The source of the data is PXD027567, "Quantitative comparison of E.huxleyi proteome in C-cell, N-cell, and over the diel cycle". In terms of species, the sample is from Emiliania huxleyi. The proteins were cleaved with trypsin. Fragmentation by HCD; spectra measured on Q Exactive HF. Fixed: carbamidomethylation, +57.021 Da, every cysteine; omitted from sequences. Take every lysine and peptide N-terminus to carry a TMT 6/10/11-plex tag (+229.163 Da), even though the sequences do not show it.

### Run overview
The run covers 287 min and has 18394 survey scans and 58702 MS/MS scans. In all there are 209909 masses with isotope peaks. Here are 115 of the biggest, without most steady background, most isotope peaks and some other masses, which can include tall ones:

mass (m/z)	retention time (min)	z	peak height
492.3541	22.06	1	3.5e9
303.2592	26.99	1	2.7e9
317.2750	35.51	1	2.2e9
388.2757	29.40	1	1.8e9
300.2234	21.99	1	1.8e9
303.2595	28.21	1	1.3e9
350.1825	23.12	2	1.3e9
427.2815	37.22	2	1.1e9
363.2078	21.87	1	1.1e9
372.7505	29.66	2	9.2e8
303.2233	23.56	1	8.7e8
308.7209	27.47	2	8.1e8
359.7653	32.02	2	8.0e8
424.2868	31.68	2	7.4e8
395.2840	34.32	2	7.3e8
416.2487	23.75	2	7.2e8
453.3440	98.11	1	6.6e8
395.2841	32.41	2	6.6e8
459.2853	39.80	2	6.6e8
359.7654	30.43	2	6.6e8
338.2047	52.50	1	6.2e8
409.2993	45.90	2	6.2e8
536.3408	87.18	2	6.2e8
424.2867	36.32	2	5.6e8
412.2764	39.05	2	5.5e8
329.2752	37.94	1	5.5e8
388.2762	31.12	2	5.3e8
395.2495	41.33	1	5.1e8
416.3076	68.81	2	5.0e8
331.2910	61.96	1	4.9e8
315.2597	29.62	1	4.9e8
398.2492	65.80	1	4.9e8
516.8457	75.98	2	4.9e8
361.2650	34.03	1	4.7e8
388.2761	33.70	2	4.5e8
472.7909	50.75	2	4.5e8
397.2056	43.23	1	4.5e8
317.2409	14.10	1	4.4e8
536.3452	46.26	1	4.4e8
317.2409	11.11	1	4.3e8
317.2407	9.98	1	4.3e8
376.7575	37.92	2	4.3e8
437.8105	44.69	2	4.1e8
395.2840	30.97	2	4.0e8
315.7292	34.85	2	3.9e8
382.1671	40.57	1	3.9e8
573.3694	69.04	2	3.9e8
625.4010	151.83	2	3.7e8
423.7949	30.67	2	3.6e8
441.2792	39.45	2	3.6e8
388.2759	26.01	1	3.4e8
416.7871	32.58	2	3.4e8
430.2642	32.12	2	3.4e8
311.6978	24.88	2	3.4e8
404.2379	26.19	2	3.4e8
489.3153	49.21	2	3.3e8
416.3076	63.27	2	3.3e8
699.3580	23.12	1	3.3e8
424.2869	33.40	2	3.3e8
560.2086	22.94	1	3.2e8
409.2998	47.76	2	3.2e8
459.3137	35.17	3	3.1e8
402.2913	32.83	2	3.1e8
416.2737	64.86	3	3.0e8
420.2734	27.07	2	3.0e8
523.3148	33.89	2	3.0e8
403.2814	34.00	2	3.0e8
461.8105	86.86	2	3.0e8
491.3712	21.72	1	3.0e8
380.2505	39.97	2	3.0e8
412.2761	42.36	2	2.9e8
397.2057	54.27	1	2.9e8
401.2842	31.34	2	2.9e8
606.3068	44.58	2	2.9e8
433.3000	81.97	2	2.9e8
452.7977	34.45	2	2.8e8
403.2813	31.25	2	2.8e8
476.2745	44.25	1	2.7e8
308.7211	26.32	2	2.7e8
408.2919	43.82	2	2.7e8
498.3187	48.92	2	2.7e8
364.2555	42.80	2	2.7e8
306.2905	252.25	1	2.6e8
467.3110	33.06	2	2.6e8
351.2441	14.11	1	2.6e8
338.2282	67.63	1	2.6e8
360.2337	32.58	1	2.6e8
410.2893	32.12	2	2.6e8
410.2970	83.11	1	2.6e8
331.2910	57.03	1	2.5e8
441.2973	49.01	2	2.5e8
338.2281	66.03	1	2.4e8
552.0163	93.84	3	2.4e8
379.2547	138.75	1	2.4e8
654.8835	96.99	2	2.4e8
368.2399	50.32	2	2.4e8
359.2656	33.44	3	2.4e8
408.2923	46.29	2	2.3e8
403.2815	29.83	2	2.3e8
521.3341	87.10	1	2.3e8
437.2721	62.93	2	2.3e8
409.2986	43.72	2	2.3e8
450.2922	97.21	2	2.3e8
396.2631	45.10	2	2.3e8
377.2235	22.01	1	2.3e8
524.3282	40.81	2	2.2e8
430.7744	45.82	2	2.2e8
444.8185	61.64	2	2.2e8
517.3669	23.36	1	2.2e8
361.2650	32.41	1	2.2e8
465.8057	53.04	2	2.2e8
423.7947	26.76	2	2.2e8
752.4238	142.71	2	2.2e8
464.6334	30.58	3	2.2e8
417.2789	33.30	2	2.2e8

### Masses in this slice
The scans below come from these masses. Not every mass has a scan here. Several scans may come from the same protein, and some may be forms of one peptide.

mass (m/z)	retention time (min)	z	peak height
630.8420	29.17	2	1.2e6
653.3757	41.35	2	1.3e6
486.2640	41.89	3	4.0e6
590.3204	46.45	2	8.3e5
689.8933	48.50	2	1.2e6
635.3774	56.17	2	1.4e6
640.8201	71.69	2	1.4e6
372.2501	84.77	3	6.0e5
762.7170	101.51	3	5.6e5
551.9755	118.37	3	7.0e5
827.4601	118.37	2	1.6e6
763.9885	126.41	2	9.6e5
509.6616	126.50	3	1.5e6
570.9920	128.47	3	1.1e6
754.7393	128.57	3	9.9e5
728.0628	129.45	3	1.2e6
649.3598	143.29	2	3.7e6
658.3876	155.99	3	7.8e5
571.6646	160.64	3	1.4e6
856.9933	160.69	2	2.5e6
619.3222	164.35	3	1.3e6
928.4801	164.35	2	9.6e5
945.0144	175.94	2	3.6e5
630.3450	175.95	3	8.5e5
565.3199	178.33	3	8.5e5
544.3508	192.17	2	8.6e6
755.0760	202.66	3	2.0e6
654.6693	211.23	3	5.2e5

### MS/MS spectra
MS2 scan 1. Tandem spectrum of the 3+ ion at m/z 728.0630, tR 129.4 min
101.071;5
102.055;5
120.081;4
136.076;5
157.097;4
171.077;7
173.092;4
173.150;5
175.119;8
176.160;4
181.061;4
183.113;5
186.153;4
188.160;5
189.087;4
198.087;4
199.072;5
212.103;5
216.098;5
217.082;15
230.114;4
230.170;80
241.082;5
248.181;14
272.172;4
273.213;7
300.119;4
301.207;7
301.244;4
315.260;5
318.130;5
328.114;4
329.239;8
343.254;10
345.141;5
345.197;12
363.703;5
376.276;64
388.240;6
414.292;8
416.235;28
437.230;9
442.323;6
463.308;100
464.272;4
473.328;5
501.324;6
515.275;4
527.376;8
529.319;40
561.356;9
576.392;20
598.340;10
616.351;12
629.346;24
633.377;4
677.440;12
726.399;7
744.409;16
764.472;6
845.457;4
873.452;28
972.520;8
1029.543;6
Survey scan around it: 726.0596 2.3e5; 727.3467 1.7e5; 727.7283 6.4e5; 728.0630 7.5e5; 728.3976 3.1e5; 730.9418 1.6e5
Sequence: DAISQEVGATDTSTLSK picked at isotope +1
Probability correct: 99%
Assigned peaks:
101.071 → imm. Q
102.055 → imm. E
157.097 → VG internal
171.077 → TS-H2O internal
173.092 → AT internal
189.087 → TS internal
198.087 → SQ-H2O internal
199.072 → TD-H2O internal
212.103 → GAT-H2O internal
216.098 → SQ internal
217.082 → TD internal
230.114 → GAT internal
230.170 → intact tag
300.119 → TDT-H2O internal
318.130 → TDT internal
345.141 → SQE internal
345.197 → b1
376.276 → y1
388.240 → a2
416.235 → b2
463.308 → y2
501.324 → a3
529.319 → b3
576.392 → y3
598.340 → b4-H2O
616.351 → b4
677.440 → y4
726.399 → b5-H2O
744.409 → b5
764.472 → y5
845.457 → a6
873.452 → b6
972.520 → b7
1029.543 → b8

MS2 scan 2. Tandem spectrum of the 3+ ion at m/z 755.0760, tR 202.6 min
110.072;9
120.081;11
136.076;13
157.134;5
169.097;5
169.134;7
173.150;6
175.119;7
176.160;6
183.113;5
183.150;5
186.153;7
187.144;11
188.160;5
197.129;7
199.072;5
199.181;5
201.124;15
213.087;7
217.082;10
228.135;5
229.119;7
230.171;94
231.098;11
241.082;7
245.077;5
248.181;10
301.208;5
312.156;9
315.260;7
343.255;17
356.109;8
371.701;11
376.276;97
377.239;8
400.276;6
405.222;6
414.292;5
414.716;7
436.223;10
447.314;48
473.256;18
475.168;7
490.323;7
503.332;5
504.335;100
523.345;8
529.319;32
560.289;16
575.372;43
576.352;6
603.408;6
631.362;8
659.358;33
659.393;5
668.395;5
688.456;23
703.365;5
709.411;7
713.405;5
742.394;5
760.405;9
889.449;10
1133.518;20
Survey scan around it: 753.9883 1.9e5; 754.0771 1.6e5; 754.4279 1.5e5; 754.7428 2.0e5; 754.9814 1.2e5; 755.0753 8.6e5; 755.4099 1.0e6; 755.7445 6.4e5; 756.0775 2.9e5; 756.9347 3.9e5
Sequence: AGDSVTEEDIDTILAGAK
Probability correct: 99%
Assigned peaks:
183.113 → VT-H2O internal
199.072 → DT-H2O internal
201.124 → VT internal
213.087 → TE-H2O internal
217.082 → DT internal
229.119 → DI internal
230.171 → intact tag
231.098 → TE internal
245.077 → ED internal
301.208 → b1
376.276 → y1
447.314 → y2
473.256 → b3
475.168 → TEED internal
504.335 → y3
560.289 → b4
575.372 → y4
631.362 → a5
659.358 → b5
688.456 → y5
742.394 → b6-H2O
760.405 → b6
889.449 → b7
1133.518 → b9

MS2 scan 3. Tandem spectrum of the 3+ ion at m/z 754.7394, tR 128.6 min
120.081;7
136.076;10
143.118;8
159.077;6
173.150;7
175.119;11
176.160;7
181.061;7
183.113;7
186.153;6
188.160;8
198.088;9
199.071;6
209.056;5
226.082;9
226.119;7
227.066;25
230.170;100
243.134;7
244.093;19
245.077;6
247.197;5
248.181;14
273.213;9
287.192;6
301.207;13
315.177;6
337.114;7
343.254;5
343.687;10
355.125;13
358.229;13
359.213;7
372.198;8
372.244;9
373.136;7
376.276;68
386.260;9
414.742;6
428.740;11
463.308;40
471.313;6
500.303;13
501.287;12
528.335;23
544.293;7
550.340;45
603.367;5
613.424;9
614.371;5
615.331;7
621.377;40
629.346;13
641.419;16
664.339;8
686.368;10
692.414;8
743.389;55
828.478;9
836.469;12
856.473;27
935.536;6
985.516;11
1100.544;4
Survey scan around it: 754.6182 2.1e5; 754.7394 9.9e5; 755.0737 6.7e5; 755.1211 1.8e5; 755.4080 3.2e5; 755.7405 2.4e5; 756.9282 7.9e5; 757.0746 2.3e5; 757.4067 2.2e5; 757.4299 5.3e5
Sequence: GVNEGGIEDQVVGSAASSK
Probability correct: 99%
Assigned peaks:
159.077 → SA internal
226.082 → NE-H2O internal
227.066 → ED-H2O internal
230.170 → intact tag
243.134 → IE internal
244.093 → NE internal
245.077 → ED internal
287.192 → b1
355.125 → EDQ-H2O internal
373.136 → EDQ internal
376.276 → y1
386.260 → b2
463.308 → y2
500.303 → b3
550.340 → y3
603.367 → y4-H2O
621.377 → y4
629.346 → b4
686.368 → b5
692.414 → y5
743.389 → b6
828.478 → a7
836.469 → y7
856.473 → b7
935.536 → y8
985.516 → b8
1100.544 → b9

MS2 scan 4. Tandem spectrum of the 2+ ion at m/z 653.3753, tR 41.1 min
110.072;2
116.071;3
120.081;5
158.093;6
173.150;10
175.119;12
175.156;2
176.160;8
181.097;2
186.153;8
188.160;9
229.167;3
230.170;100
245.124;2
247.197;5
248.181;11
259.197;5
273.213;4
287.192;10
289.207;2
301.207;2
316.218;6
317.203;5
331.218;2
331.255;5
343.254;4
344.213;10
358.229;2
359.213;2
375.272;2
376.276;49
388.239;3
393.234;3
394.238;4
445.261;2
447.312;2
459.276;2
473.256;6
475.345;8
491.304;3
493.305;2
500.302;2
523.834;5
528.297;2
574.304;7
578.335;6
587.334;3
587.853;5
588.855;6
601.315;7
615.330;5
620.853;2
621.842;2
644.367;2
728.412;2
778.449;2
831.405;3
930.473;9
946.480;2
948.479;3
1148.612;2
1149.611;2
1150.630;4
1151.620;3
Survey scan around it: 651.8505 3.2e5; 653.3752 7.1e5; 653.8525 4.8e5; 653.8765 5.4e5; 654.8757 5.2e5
Sequence: GGPSSLSDK
Probability correct: 99%
Assigned peaks:
230.170 → intact tag
259.197 → a1
287.192 → b1
316.218 → a2
344.213 → b2
376.276 → y1
473.256 → y7-NH3^2
491.304 → y2
500.302 → a4
528.297 → b4
578.335 → y3
587.334 → a5
615.330 → b5
644.367 → prec-H2O^2
728.412 → b6
778.449 → y5
930.473 → b8

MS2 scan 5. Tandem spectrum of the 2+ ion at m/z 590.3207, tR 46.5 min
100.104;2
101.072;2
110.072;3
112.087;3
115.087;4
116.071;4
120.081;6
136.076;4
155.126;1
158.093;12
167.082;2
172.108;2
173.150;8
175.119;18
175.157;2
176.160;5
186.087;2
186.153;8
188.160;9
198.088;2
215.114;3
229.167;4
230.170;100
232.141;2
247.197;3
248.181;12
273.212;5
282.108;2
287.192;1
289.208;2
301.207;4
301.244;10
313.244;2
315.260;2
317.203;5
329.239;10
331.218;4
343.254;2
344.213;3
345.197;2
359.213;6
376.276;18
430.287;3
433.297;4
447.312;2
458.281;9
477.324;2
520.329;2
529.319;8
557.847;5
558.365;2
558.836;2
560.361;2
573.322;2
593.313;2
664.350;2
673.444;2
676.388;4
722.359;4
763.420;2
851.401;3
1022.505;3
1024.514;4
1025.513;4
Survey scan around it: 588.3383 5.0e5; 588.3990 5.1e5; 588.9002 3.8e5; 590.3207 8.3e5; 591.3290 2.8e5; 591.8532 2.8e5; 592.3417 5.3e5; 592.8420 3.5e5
Sequence: VEAFSGQGR
Probability correct: 99%
Assigned peaks:
101.072 → imm. Q
112.087 → imm. R-NH3
120.081 → imm. F
158.093 → y1-NH3
175.119 → y1
215.114 → y2-NH3
230.170 → intact tag
232.141 → y2
301.244 → a1
329.239 → b1
430.287 → a2
458.281 → b2
529.319 → b3
676.388 → b4
722.359 → y7
763.420 → b5
851.401 → y8

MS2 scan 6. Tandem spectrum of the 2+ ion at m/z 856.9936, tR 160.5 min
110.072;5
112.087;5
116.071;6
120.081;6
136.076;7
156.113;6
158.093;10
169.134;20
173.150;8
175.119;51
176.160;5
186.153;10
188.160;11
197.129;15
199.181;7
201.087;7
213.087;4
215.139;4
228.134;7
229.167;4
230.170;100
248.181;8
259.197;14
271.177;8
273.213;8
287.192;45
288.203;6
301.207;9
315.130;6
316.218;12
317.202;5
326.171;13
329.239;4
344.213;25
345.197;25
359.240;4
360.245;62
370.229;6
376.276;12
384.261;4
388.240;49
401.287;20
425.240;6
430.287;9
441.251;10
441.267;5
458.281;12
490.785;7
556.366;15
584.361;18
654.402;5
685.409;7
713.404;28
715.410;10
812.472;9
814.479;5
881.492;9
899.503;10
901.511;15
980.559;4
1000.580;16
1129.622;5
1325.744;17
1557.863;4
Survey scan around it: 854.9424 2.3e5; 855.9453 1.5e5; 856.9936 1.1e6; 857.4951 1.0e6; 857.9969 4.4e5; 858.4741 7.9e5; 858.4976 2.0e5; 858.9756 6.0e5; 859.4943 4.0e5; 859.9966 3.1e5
Sequence: GTPVEVSVGGAELLR
Probability correct: 99%
Assigned peaks:
112.087 → imm. R-NH3
158.093 → y1-NH3
169.134 → PV-CO internal
175.119 → y1
197.129 → PV internal
201.087 → AE internal
230.170 → intact tag
259.197 → a1
271.177 → y2-NH3
287.192 → b1
288.203 → y2
315.130 → GGAE internal
326.171 → PVE internal
360.245 → a2
370.229 → b2-H2O
384.261 → y3-NH3
388.240 → b2
401.287 → y3
425.240 → PVEV internal
556.366 → a4
584.361 → b4
685.409 → a5
713.404 → b5
715.410 → y7
812.472 → b6
814.479 → y8
881.492 → b7-H2O
899.503 → b7
901.511 → y9
980.559 → b8-H2O
1000.580 → y10
1129.622 → y11
1325.744 → y13

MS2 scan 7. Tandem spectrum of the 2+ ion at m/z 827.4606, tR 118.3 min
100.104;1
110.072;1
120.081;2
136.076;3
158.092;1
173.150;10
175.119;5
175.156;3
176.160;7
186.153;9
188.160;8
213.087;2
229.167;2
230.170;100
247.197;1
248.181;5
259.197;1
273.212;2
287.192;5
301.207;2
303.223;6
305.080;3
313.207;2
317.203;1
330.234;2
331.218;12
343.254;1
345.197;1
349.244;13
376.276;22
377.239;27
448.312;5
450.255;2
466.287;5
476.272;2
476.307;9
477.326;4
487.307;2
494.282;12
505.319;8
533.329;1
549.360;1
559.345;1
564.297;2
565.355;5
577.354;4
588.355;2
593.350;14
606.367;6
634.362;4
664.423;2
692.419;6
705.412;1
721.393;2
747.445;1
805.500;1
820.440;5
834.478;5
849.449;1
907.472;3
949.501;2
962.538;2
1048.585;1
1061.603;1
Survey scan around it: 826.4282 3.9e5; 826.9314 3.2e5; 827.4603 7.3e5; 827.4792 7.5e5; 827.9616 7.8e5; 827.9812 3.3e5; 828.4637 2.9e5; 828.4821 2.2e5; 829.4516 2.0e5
Sequence: FVTQDSIEEK
Probability correct: 99%
Assigned peaks:
120.081 → imm. F
230.170 → intact tag
349.244 → a1
376.276 → y1
377.239 → b1
448.312 → a2
476.307 → b2
487.307 → y2-H2O
505.319 → y2
549.360 → a3
559.345 → b3-H2O
577.354 → b3
634.362 → y3
705.412 → b4
747.445 → y4
820.440 → b5
834.478 → y5
907.472 → b6
949.501 → y6
Probable second peptide in the scan: TYVVLQDETK (2+), giving y2 477.326, b2 494.282, b3 593.350, y3 606.367, b4 692.419, y4 721.393, b5 805.500, y5 849.449, y6 962.538, b7 1048.585, y7 1061.603

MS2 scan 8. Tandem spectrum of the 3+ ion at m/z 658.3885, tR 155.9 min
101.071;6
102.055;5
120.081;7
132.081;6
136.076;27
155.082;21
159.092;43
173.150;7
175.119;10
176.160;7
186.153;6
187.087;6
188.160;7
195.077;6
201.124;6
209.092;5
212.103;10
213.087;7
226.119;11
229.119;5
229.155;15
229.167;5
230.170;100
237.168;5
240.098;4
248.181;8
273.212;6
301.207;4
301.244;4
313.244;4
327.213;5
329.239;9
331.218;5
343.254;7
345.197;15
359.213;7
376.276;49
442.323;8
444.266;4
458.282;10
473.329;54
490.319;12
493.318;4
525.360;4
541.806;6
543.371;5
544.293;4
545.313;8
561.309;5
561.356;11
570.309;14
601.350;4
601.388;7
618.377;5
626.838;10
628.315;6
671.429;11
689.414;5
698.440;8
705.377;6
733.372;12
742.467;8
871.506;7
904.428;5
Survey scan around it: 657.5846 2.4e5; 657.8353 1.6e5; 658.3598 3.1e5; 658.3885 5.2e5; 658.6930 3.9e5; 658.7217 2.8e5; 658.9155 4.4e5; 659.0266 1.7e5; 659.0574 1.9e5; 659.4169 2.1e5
Sequence: VLTQAEQTLAAQNK
Probability correct: 99%
Assigned peaks:
101.071 → imm. Q
102.055 → imm. E
230.170 → intact tag
301.244 → a1
329.239 → b1
376.276 → y1
442.323 → b2
490.319 → y2
525.360 → b3-H2O
543.371 → b3
601.350 → y3-NH3
618.377 → y3
671.429 → b4
689.414 → y4
742.467 → b5
871.506 → b6

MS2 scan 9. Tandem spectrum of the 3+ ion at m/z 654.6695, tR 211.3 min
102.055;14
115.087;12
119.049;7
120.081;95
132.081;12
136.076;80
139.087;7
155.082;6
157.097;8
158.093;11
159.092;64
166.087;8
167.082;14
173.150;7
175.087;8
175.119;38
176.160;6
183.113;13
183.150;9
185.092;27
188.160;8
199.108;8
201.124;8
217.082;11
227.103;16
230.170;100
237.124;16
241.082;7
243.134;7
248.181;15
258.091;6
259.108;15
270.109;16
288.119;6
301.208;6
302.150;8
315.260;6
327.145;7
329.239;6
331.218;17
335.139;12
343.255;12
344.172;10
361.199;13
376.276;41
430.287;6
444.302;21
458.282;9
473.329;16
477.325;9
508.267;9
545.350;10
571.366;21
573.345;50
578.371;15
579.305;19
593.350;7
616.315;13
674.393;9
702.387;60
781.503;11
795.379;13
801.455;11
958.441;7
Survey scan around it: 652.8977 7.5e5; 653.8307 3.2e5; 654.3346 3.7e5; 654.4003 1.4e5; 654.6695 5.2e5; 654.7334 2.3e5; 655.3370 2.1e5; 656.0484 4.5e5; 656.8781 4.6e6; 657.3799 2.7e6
Sequence: TLEEVTTYSEAFWR picked at isotope +1
Probability correct: 99%
Assigned peaks:
102.055 → imm. E
120.081 → imm. F
136.076 → imm. Y
158.093 → y1-NH3
159.092 → imm. W
175.119 → y1
183.113 → VT-H2O internal
201.124 → VT internal
217.082 → SE internal
230.170 → intact tag
243.134 → LE internal
270.109 → SEA-H2O internal
288.119 → SEA internal
331.218 → b1
344.172 → y2-NH3
361.199 → y2
444.302 → b2
508.267 → y3
545.350 → a3
573.345 → b3
579.305 → y4
674.393 → a4
702.387 → b4
795.379 → y6
801.455 → b5
958.441 → y7

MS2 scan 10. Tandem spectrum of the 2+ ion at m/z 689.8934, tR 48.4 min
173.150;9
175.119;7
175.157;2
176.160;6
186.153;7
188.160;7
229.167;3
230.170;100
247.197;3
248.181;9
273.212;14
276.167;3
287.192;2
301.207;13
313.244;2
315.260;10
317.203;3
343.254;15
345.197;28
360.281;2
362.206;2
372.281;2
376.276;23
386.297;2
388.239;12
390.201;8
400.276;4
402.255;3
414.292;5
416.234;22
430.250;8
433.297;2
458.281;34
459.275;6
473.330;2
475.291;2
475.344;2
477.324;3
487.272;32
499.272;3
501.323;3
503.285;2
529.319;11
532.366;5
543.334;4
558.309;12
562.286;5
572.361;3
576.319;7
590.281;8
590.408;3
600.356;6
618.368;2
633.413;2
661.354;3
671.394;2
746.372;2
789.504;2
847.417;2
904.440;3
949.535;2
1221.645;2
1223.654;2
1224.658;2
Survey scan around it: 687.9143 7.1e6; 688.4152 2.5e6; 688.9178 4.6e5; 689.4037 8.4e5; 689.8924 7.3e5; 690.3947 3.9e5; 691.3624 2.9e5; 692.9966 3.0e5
Sequence: AECVGTGVK
Probability correct: 99%
Assigned peaks:
230.170 → intact tag
273.212 → a1
301.207 → b1
376.276 → y1
402.255 → a2
430.250 → b2
475.344 → y2
532.366 → y3
562.286 → a3
590.281 → b3
633.413 → y4
746.372 → b5
789.504 → y6
847.417 → b6
904.440 → b7
949.535 → y7

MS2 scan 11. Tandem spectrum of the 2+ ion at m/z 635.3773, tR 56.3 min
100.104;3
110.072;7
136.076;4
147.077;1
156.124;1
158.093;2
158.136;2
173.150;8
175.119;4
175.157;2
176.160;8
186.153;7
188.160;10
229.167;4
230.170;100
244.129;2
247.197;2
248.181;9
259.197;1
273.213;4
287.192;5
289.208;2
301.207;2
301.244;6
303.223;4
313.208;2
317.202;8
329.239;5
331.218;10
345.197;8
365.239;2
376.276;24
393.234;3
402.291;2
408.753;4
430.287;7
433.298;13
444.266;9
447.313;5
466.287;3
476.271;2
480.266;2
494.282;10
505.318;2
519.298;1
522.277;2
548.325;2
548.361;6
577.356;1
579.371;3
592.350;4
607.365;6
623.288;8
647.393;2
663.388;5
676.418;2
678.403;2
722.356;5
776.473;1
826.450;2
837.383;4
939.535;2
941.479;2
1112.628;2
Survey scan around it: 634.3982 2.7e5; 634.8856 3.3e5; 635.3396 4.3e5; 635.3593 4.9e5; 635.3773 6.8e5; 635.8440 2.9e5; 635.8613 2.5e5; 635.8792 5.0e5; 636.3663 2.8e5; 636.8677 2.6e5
Sequence: TLSYAEK
Probability correct: 30%
Close rivals: TLYSAEK 20%
The peaks leave doubt about the order of one residue pair.
Assigned peaks under the best match:
136.076 → imm. Y
230.170 → intact tag
303.223 → a1
331.218 → b1
376.276 → y1
505.318 → y2
826.450 → y5
939.535 → y6
Probable second peptide in the scan: VDYDTAK (2+), giving b2 444.266, y2 447.313, y3 548.361, y4 663.388, b4 722.356, y6 941.479

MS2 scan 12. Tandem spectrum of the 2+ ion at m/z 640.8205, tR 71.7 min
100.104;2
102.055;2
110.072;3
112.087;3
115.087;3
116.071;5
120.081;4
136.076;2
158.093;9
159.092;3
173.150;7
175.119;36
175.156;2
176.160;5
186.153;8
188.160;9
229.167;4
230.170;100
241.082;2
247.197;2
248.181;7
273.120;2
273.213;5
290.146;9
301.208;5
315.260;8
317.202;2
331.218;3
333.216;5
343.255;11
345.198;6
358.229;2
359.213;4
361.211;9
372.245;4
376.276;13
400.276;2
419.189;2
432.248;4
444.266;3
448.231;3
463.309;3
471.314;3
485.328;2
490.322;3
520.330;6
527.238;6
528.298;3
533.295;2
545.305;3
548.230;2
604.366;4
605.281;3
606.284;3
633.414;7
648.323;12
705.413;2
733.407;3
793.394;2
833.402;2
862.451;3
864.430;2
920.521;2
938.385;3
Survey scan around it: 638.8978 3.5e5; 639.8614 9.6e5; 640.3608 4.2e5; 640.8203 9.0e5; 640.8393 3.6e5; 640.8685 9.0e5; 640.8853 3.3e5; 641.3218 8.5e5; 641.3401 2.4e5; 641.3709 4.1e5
Sequence: LFNEEEDR
Probability correct: 99%
Assigned peaks:
102.055 → imm. E
112.087 → imm. R-NH3
120.081 → imm. F
158.093 → y1-NH3
175.119 → y1
230.170 → intact tag
273.120 → y2-NH3
290.146 → y2
315.260 → a1
343.255 → b1
419.189 → y3
490.322 → b2
548.230 → y4
604.366 → b3
705.413 → a4
733.407 → b4
862.451 → b5
938.385 → y7

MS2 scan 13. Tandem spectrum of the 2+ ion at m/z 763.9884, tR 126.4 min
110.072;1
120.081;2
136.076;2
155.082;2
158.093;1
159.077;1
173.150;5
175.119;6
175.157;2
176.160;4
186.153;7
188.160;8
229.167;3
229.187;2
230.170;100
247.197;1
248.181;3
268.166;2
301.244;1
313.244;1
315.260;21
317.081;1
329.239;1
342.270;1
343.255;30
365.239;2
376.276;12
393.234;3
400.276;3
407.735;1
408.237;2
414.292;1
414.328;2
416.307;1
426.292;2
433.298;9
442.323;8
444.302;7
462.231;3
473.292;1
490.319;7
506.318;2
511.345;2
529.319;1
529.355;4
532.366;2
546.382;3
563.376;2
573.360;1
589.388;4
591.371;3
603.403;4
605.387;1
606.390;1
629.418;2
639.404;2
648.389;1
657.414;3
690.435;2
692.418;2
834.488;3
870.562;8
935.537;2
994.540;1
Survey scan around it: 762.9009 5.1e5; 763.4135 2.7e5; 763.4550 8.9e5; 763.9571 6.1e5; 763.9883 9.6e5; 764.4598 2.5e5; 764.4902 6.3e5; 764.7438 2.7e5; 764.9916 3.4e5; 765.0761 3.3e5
Sequence: IVSQPGIINK
Probability correct: 99%
Assigned peaks:
230.170 → intact tag
268.166 → PGI internal
315.260 → a1
343.255 → b1
376.276 → y1
414.328 → a2
442.323 → b2
473.292 → y2-NH3
490.319 → y2
511.345 → b3-H2O
529.355 → b3
603.403 → y3
629.418 → a4
639.404 → b4-H2O
657.414 → b4
870.562 → y6

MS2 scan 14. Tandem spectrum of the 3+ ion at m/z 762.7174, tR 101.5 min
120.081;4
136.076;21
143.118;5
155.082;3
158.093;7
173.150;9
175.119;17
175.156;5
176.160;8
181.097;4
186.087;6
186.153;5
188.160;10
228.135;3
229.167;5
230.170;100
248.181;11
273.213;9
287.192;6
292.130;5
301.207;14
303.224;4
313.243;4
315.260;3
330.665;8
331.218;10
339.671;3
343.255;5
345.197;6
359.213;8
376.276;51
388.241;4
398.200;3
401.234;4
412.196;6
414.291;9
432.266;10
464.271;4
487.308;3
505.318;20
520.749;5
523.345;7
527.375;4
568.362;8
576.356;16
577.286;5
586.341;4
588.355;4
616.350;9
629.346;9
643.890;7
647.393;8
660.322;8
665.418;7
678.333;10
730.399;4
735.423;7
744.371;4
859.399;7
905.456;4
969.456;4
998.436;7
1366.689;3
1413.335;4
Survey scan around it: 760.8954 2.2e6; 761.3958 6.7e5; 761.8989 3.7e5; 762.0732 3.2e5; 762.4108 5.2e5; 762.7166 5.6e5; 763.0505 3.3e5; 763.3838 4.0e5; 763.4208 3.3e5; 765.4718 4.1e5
Sequence: EM(+15.99)ATYQAGLNAEDAAEK
Probability correct: 99%
Assigned peaks:
136.076 → imm. Y
230.170 → intact tag
331.218 → a1
359.213 → b1
376.276 → y1
487.308 → y2-H2O
505.318 → y2
576.356 → y3
577.286 → b3
647.393 → y4
660.322 → b4-H2O
678.333 → b4
905.456 → b6-CH4SO
969.456 → b6

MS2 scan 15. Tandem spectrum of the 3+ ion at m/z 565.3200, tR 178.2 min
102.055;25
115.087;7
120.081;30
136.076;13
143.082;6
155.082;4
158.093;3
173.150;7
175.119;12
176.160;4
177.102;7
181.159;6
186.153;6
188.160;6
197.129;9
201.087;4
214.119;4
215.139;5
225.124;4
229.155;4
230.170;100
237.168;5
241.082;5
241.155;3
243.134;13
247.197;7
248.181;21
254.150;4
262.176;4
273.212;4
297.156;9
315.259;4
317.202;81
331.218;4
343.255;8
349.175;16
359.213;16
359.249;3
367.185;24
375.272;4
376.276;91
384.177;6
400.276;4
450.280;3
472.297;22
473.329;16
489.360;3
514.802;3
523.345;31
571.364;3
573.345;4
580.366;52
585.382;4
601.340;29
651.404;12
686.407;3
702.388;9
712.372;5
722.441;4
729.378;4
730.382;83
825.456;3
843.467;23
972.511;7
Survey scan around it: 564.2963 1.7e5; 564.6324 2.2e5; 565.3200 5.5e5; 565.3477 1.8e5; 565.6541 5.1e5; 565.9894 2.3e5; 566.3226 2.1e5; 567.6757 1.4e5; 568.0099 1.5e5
Sequence: ELEELEAAGFK
Probability correct: 99%
Assigned peaks:
102.055 → imm. E
115.087 → AA-CO internal
120.081 → imm. F
143.082 → AA internal
201.087 → EA internal
215.139 → LE-CO internal
225.124 → LE-H2O internal
230.170 → intact tag
243.134 → LE internal
262.176 → y2^2
331.218 → a1
359.213 → b1
359.249 → y1-NH3
376.276 → y1
472.297 → b2
523.345 → y2
573.345 → a3
580.366 → y3
601.340 → b3
651.404 → y4
702.388 → a4
712.372 → b4-H2O
722.441 → y5
730.382 → b4
825.456 → b5-H2O
843.467 → b5
972.511 → b6

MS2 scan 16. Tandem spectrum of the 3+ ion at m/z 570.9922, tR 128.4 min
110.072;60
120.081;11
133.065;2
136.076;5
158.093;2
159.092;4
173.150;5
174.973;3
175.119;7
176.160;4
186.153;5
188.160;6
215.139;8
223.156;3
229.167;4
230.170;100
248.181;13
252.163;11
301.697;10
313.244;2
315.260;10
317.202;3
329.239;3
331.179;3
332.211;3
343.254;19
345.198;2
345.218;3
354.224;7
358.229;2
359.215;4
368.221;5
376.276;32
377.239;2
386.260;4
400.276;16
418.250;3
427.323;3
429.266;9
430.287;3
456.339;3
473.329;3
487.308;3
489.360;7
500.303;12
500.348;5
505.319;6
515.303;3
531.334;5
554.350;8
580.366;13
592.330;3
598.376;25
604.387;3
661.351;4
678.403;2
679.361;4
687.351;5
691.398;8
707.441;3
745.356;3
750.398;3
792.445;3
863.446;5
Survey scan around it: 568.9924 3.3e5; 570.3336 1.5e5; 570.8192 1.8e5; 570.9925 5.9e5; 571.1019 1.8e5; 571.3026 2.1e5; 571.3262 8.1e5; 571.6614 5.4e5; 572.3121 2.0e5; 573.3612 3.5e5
Sequence: LGPTHIGDWEK
Probability correct: 99%
Assigned peaks:
110.072 → imm. H
159.092 → imm. W
230.170 → intact tag
315.260 → a1
343.254 → b1
359.215 → b5-H2O^2
368.221 → b5^2
376.276 → y1
400.276 → b2
487.308 → y2-H2O
505.319 → y2
580.366 → b4-H2O
598.376 → b4
691.398 → y3
863.446 → y5

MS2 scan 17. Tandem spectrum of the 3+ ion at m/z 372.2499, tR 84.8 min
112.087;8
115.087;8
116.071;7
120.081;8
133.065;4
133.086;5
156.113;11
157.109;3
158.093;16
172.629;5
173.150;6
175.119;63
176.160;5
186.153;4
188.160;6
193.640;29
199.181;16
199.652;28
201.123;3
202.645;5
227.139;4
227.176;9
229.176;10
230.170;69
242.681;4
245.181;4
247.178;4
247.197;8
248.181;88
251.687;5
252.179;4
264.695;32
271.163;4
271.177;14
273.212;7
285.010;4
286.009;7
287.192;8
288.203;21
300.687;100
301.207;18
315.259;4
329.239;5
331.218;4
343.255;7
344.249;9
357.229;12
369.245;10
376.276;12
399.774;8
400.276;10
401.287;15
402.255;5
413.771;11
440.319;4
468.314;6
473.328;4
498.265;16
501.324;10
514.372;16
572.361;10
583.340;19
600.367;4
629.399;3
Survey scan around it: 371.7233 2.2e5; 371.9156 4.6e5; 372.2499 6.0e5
Sequence: RVDLLIR picked at isotope +1
Probability correct: 99%
Assigned peaks:
112.087 → imm. R-NH3
157.109 → y1-H2O
158.093 → y1-NH3
175.119 → y1
193.640 → b1^2
230.170 → intact tag
271.177 → y2-NH3
288.203 → y2
300.687 → b3^2
357.229 → b4^2
401.287 → y3
413.771 → b5^2
468.314 → b2-NH3
514.372 → y4
583.340 → b3-NH3
600.367 → b3
629.399 → y5

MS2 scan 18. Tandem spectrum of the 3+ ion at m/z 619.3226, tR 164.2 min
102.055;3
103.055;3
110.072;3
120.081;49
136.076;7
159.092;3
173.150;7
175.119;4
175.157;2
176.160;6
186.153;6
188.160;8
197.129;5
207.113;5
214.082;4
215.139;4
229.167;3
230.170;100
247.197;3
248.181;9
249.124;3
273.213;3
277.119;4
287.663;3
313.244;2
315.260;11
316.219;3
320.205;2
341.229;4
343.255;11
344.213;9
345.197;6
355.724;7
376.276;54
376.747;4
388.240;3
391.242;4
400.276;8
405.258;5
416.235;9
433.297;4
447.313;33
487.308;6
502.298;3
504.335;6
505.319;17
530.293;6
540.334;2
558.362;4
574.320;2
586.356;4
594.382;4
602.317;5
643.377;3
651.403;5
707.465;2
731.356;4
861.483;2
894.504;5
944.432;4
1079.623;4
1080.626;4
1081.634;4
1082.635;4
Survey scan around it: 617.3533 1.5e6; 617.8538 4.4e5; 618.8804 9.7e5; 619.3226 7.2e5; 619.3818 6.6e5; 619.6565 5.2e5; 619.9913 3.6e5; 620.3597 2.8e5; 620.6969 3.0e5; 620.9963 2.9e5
Sequence: DAWESGSFELEK
Probability correct: 99%
Assigned peaks:
102.055 → imm. E
120.081 → imm. F
159.092 → imm. W
230.170 → intact tag
345.197 → b1
376.276 → y1
388.240 → a2
416.235 → b2
487.308 → y2-H2O
505.319 → y2
574.320 → a3
602.317 → b3
731.356 → b4
944.432 → b7-H2O

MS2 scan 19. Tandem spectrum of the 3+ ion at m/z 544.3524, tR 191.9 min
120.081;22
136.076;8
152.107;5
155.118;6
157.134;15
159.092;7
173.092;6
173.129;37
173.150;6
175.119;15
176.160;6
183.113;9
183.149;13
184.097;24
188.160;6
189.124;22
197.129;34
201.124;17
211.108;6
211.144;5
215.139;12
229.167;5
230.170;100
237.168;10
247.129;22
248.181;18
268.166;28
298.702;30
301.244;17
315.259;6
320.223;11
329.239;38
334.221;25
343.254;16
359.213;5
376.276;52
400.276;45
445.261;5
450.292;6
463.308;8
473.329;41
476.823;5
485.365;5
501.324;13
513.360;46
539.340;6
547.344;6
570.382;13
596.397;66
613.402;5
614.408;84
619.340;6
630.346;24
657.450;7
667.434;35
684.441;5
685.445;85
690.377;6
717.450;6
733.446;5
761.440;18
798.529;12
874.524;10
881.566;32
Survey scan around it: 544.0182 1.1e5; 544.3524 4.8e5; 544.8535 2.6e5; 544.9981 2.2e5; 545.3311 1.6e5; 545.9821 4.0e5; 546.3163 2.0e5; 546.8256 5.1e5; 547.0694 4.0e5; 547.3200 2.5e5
Sequence: LTGPYLVLAPK picked at isotope +1
Probability correct: 85%
Assigned peaks:
136.076 → imm. Y
230.170 → intact tag
237.168 → y2^2
315.259 → a1
343.254 → b1
376.276 → y1
473.329 → y2
501.324 → b3
657.450 → y4
733.446 → a5
761.440 → b5
874.524 → b6

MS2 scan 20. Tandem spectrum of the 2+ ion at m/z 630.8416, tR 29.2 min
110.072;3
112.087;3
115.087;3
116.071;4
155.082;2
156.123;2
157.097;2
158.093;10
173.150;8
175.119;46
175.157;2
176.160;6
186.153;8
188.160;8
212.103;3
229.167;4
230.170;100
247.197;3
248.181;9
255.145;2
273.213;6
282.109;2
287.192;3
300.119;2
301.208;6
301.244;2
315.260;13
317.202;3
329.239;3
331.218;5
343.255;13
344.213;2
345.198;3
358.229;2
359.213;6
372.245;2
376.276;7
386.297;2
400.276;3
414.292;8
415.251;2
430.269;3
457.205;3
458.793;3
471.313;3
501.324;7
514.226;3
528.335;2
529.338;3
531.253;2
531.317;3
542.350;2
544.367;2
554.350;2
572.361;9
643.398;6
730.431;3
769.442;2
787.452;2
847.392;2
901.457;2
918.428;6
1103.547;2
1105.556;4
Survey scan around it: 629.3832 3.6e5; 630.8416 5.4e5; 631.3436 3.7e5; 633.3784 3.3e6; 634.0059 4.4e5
Sequence: IASAASGPSDR
Probability correct: 99%
Assigned peaks:
112.087 → imm. R-NH3
158.093 → y1-NH3
175.119 → y1
230.170 → intact tag
282.109 → PSD-H2O internal
300.119 → PSD internal
315.260 → a1
343.255 → b1
386.297 → a2
414.292 → b2
457.205 → y4-NH3
501.324 → b3
514.226 → y5-NH3
531.253 → y5
544.367 → a4
554.350 → b4-H2O
572.361 → b4
643.398 → b5
730.431 → b6
769.442 → b7-H2O
787.452 → b7
847.392 → y9
918.428 → y10

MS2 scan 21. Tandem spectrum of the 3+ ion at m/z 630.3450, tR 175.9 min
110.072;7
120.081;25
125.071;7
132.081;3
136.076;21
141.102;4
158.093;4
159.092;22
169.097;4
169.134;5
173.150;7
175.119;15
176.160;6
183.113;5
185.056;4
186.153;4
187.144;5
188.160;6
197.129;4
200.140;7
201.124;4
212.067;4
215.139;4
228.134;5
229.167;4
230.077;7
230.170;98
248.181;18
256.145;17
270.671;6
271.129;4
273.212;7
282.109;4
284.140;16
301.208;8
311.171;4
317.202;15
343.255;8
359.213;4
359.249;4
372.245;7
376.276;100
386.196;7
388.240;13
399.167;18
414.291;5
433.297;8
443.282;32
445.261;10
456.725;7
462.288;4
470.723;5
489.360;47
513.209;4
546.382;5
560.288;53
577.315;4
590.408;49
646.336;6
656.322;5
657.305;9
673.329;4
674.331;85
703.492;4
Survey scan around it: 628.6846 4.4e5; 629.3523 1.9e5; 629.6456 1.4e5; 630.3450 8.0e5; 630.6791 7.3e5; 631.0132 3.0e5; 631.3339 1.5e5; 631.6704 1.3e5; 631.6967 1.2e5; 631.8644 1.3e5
Sequence: SAGDNPWDNLTLK
Probability correct: 99%
Assigned peaks:
159.092 → imm. W
187.144 → LT-CO internal
197.129 → LT-H2O internal
200.140 → NL-CO internal
215.139 → LT internal
228.134 → NL internal
230.077 → DN internal
230.170 → intact tag
256.145 → PW-CO internal
284.140 → PW internal
317.202 → b1
359.249 → y1-NH3
376.276 → y1
388.240 → b2
399.167 → PWD internal
445.261 → b3
489.360 → y2
513.209 → DNPW internal
560.288 → b4
590.408 → y3
646.336 → a5
656.322 → b5-H2O
657.305 → b5-NH3
674.331 → b5
703.492 → y4

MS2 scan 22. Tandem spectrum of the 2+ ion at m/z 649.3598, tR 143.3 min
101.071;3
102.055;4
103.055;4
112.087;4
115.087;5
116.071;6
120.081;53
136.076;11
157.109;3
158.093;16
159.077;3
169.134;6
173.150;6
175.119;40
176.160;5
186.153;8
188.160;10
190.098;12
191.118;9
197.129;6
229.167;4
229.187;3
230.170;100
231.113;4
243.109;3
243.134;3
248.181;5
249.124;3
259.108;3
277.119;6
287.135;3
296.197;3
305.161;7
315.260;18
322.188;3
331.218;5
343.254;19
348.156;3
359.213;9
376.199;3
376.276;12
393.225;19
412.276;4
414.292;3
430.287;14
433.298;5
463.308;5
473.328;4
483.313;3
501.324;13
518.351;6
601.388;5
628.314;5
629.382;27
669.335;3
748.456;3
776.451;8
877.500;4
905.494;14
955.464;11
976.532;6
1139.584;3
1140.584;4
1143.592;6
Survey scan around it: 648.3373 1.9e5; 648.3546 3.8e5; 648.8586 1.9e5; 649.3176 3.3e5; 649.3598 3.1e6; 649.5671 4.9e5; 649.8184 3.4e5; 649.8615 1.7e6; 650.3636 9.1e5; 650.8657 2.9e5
Sequence: LSAQFEAFR
Probability correct: 99%
Assigned peaks:
101.071 → imm. Q
102.055 → imm. E
112.087 → imm. R-NH3
120.081 → imm. F
157.109 → y1-H2O
158.093 → y1-NH3
159.077 → SA internal
175.119 → y1
230.170 → intact tag
249.124 → FE-CO internal
259.108 → FE-H2O internal
277.119 → FE internal
287.135 → SAQ internal
305.161 → y2-NH3
315.260 → a1
322.188 → y2
343.254 → b1
348.156 → FEA internal
376.199 → y3-NH3
393.225 → y3
412.276 → b2-H2O
430.287 → b2
473.328 → a3
483.313 → b3-H2O
501.324 → b3
601.388 → a4
629.382 → b4
669.335 → y5
748.456 → a5
776.451 → b5
877.500 → a6
905.494 → b6
955.464 → y8
976.532 → b7

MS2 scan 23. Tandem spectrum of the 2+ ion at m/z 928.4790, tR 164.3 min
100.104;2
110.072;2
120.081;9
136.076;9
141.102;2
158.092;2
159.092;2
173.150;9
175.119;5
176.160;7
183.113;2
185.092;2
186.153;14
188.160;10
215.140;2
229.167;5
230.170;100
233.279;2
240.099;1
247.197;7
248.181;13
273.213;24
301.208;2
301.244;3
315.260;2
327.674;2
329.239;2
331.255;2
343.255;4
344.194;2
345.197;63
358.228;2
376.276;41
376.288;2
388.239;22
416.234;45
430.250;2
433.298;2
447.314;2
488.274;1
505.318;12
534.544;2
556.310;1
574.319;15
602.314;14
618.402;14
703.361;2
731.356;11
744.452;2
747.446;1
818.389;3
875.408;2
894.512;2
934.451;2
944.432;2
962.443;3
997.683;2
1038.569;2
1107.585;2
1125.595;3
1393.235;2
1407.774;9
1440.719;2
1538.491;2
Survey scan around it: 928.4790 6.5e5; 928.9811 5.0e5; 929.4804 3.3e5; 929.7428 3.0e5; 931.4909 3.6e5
The same neutral mass as scan 18, at another charge and at about the same time. Recurring here: scan 18's b1, b2, b3, b4, y1 and y2.
Sequence: DAWESGSFELEK
Probability correct: 99%
Assigned peaks:
120.081 → imm. F
159.092 → imm. W
230.170 → intact tag
345.197 → b1
376.276 → y1
388.239 → a2
416.234 → b2
505.318 → y2
574.319 → a3
602.314 → b3
618.402 → y3
703.361 → a4
731.356 → b4
747.446 → y4
818.389 → b5
875.408 → b6
894.512 → y5
934.451 → a7
944.432 → b7-H2O
962.443 → b7
1038.569 → y7
1107.585 → y8-H2O
1125.595 → y8
1440.719 → y10

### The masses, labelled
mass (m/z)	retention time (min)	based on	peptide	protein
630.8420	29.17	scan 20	IASAASGPSDR	Uncharacterized protein (R1DUH6)
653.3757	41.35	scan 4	GGPSSLSDK	Carrier domain-containing protein (R1FYH5)
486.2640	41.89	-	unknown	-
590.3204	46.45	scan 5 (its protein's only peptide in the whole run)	VEAFSGQGR	ubiquitinyl hydrolase 1 (A0A7S3T6E5) (rests on one peptide)
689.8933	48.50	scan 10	AECVGTGVK	Carrier domain-containing protein (R1FYH5)
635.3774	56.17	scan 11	TLSYAEK (only a guess)	Uncharacterized protein (R1DUH6), if the peptide is right
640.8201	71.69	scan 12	LFNEEEDR	Uncharacterized protein (R1DUH6)
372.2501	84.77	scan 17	RVDLLIR picked at isotope +1	Uncharacterized protein (R1DUH6)
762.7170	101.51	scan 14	EM(+15.99)ATYQAGLNAEDAAEK	Uncharacterized protein (R1DUH6)
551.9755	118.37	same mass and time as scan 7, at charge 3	FVTQDSIEEK	Uncharacterized protein (R1DUH6)
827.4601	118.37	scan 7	FVTQDSIEEK	Uncharacterized protein (R1DUH6)
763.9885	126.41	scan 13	IVSQPGIINK	Uncharacterized protein (R1DUH6)
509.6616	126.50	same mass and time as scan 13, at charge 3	IVSQPGIINK	Uncharacterized protein (R1DUH6)
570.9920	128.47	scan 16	LGPTHIGDWEK	Uncharacterized protein (R1DUH6)
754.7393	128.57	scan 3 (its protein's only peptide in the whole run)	GVNEGGIEDQVVGSAASSK	Peptidase C1A papain C-terminal domain-containing protein (A0A7S3X4Y2) (rests on one peptide)
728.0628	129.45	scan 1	DAISQEVGATDTSTLSK picked at isotope +1	Uncharacterized protein (R1DUH6)
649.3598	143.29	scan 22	LSAQFEAFR	Uncharacterized protein (R1F113)
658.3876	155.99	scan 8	VLTQAEQTLAAQNK	a variant or close relative of Uncharacterized protein (R1DUH6)
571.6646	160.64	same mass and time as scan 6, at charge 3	GTPVEVSVGGAELLR	Uncharacterized protein (R1F113)
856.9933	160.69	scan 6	GTPVEVSVGGAELLR	Uncharacterized protein (R1F113)
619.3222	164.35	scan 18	DAWESGSFELEK	Uncharacterized protein (R1F113)
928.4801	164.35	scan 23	DAWESGSFELEK	Uncharacterized protein (R1F113)
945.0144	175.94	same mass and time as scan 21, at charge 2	SAGDNPWDNLTLK	Uncharacterized protein (R1DUH6)
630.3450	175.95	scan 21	SAGDNPWDNLTLK	Uncharacterized protein (R1DUH6)
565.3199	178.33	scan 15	ELEELEAAGFK	Uncharacterized protein (R1DUH6)
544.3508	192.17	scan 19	LTGPYLVLAPK picked at isotope +1	Uncharacterized protein (R1DUH6)
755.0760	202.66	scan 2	AGDSVTEEDIDTILAGAK	Uncharacterized protein (R1DUH6)
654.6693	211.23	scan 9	TLEEVTTYSEAFWR picked at isotope +1	Uncharacterized protein (R1DUH6)

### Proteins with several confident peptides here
- Scans 1, 2, 7, 8, 9, 12, 13, 14, 15, 16, 17, 19, 20 and 21: 14 peptides of Uncharacterized protein (EMIHUDRAFT_447960, R1DUH6) or of its close relatives. Scan 11 may belong here too.
- Scans 4 and 10: 2 peptides of Carrier domain-containing protein (EMIHUDRAFT_466805, R1FYH5). These scans cover residues 1081-1089 and 1449-1457 of its 1506 residues.
- Scans 6, 18, 22 and 23: 3 peptides of Uncharacterized protein (EMIHUDRAFT_456050, R1F113). These scans cover residues 64-78, 86-97 and 214-222 of its 402 residues.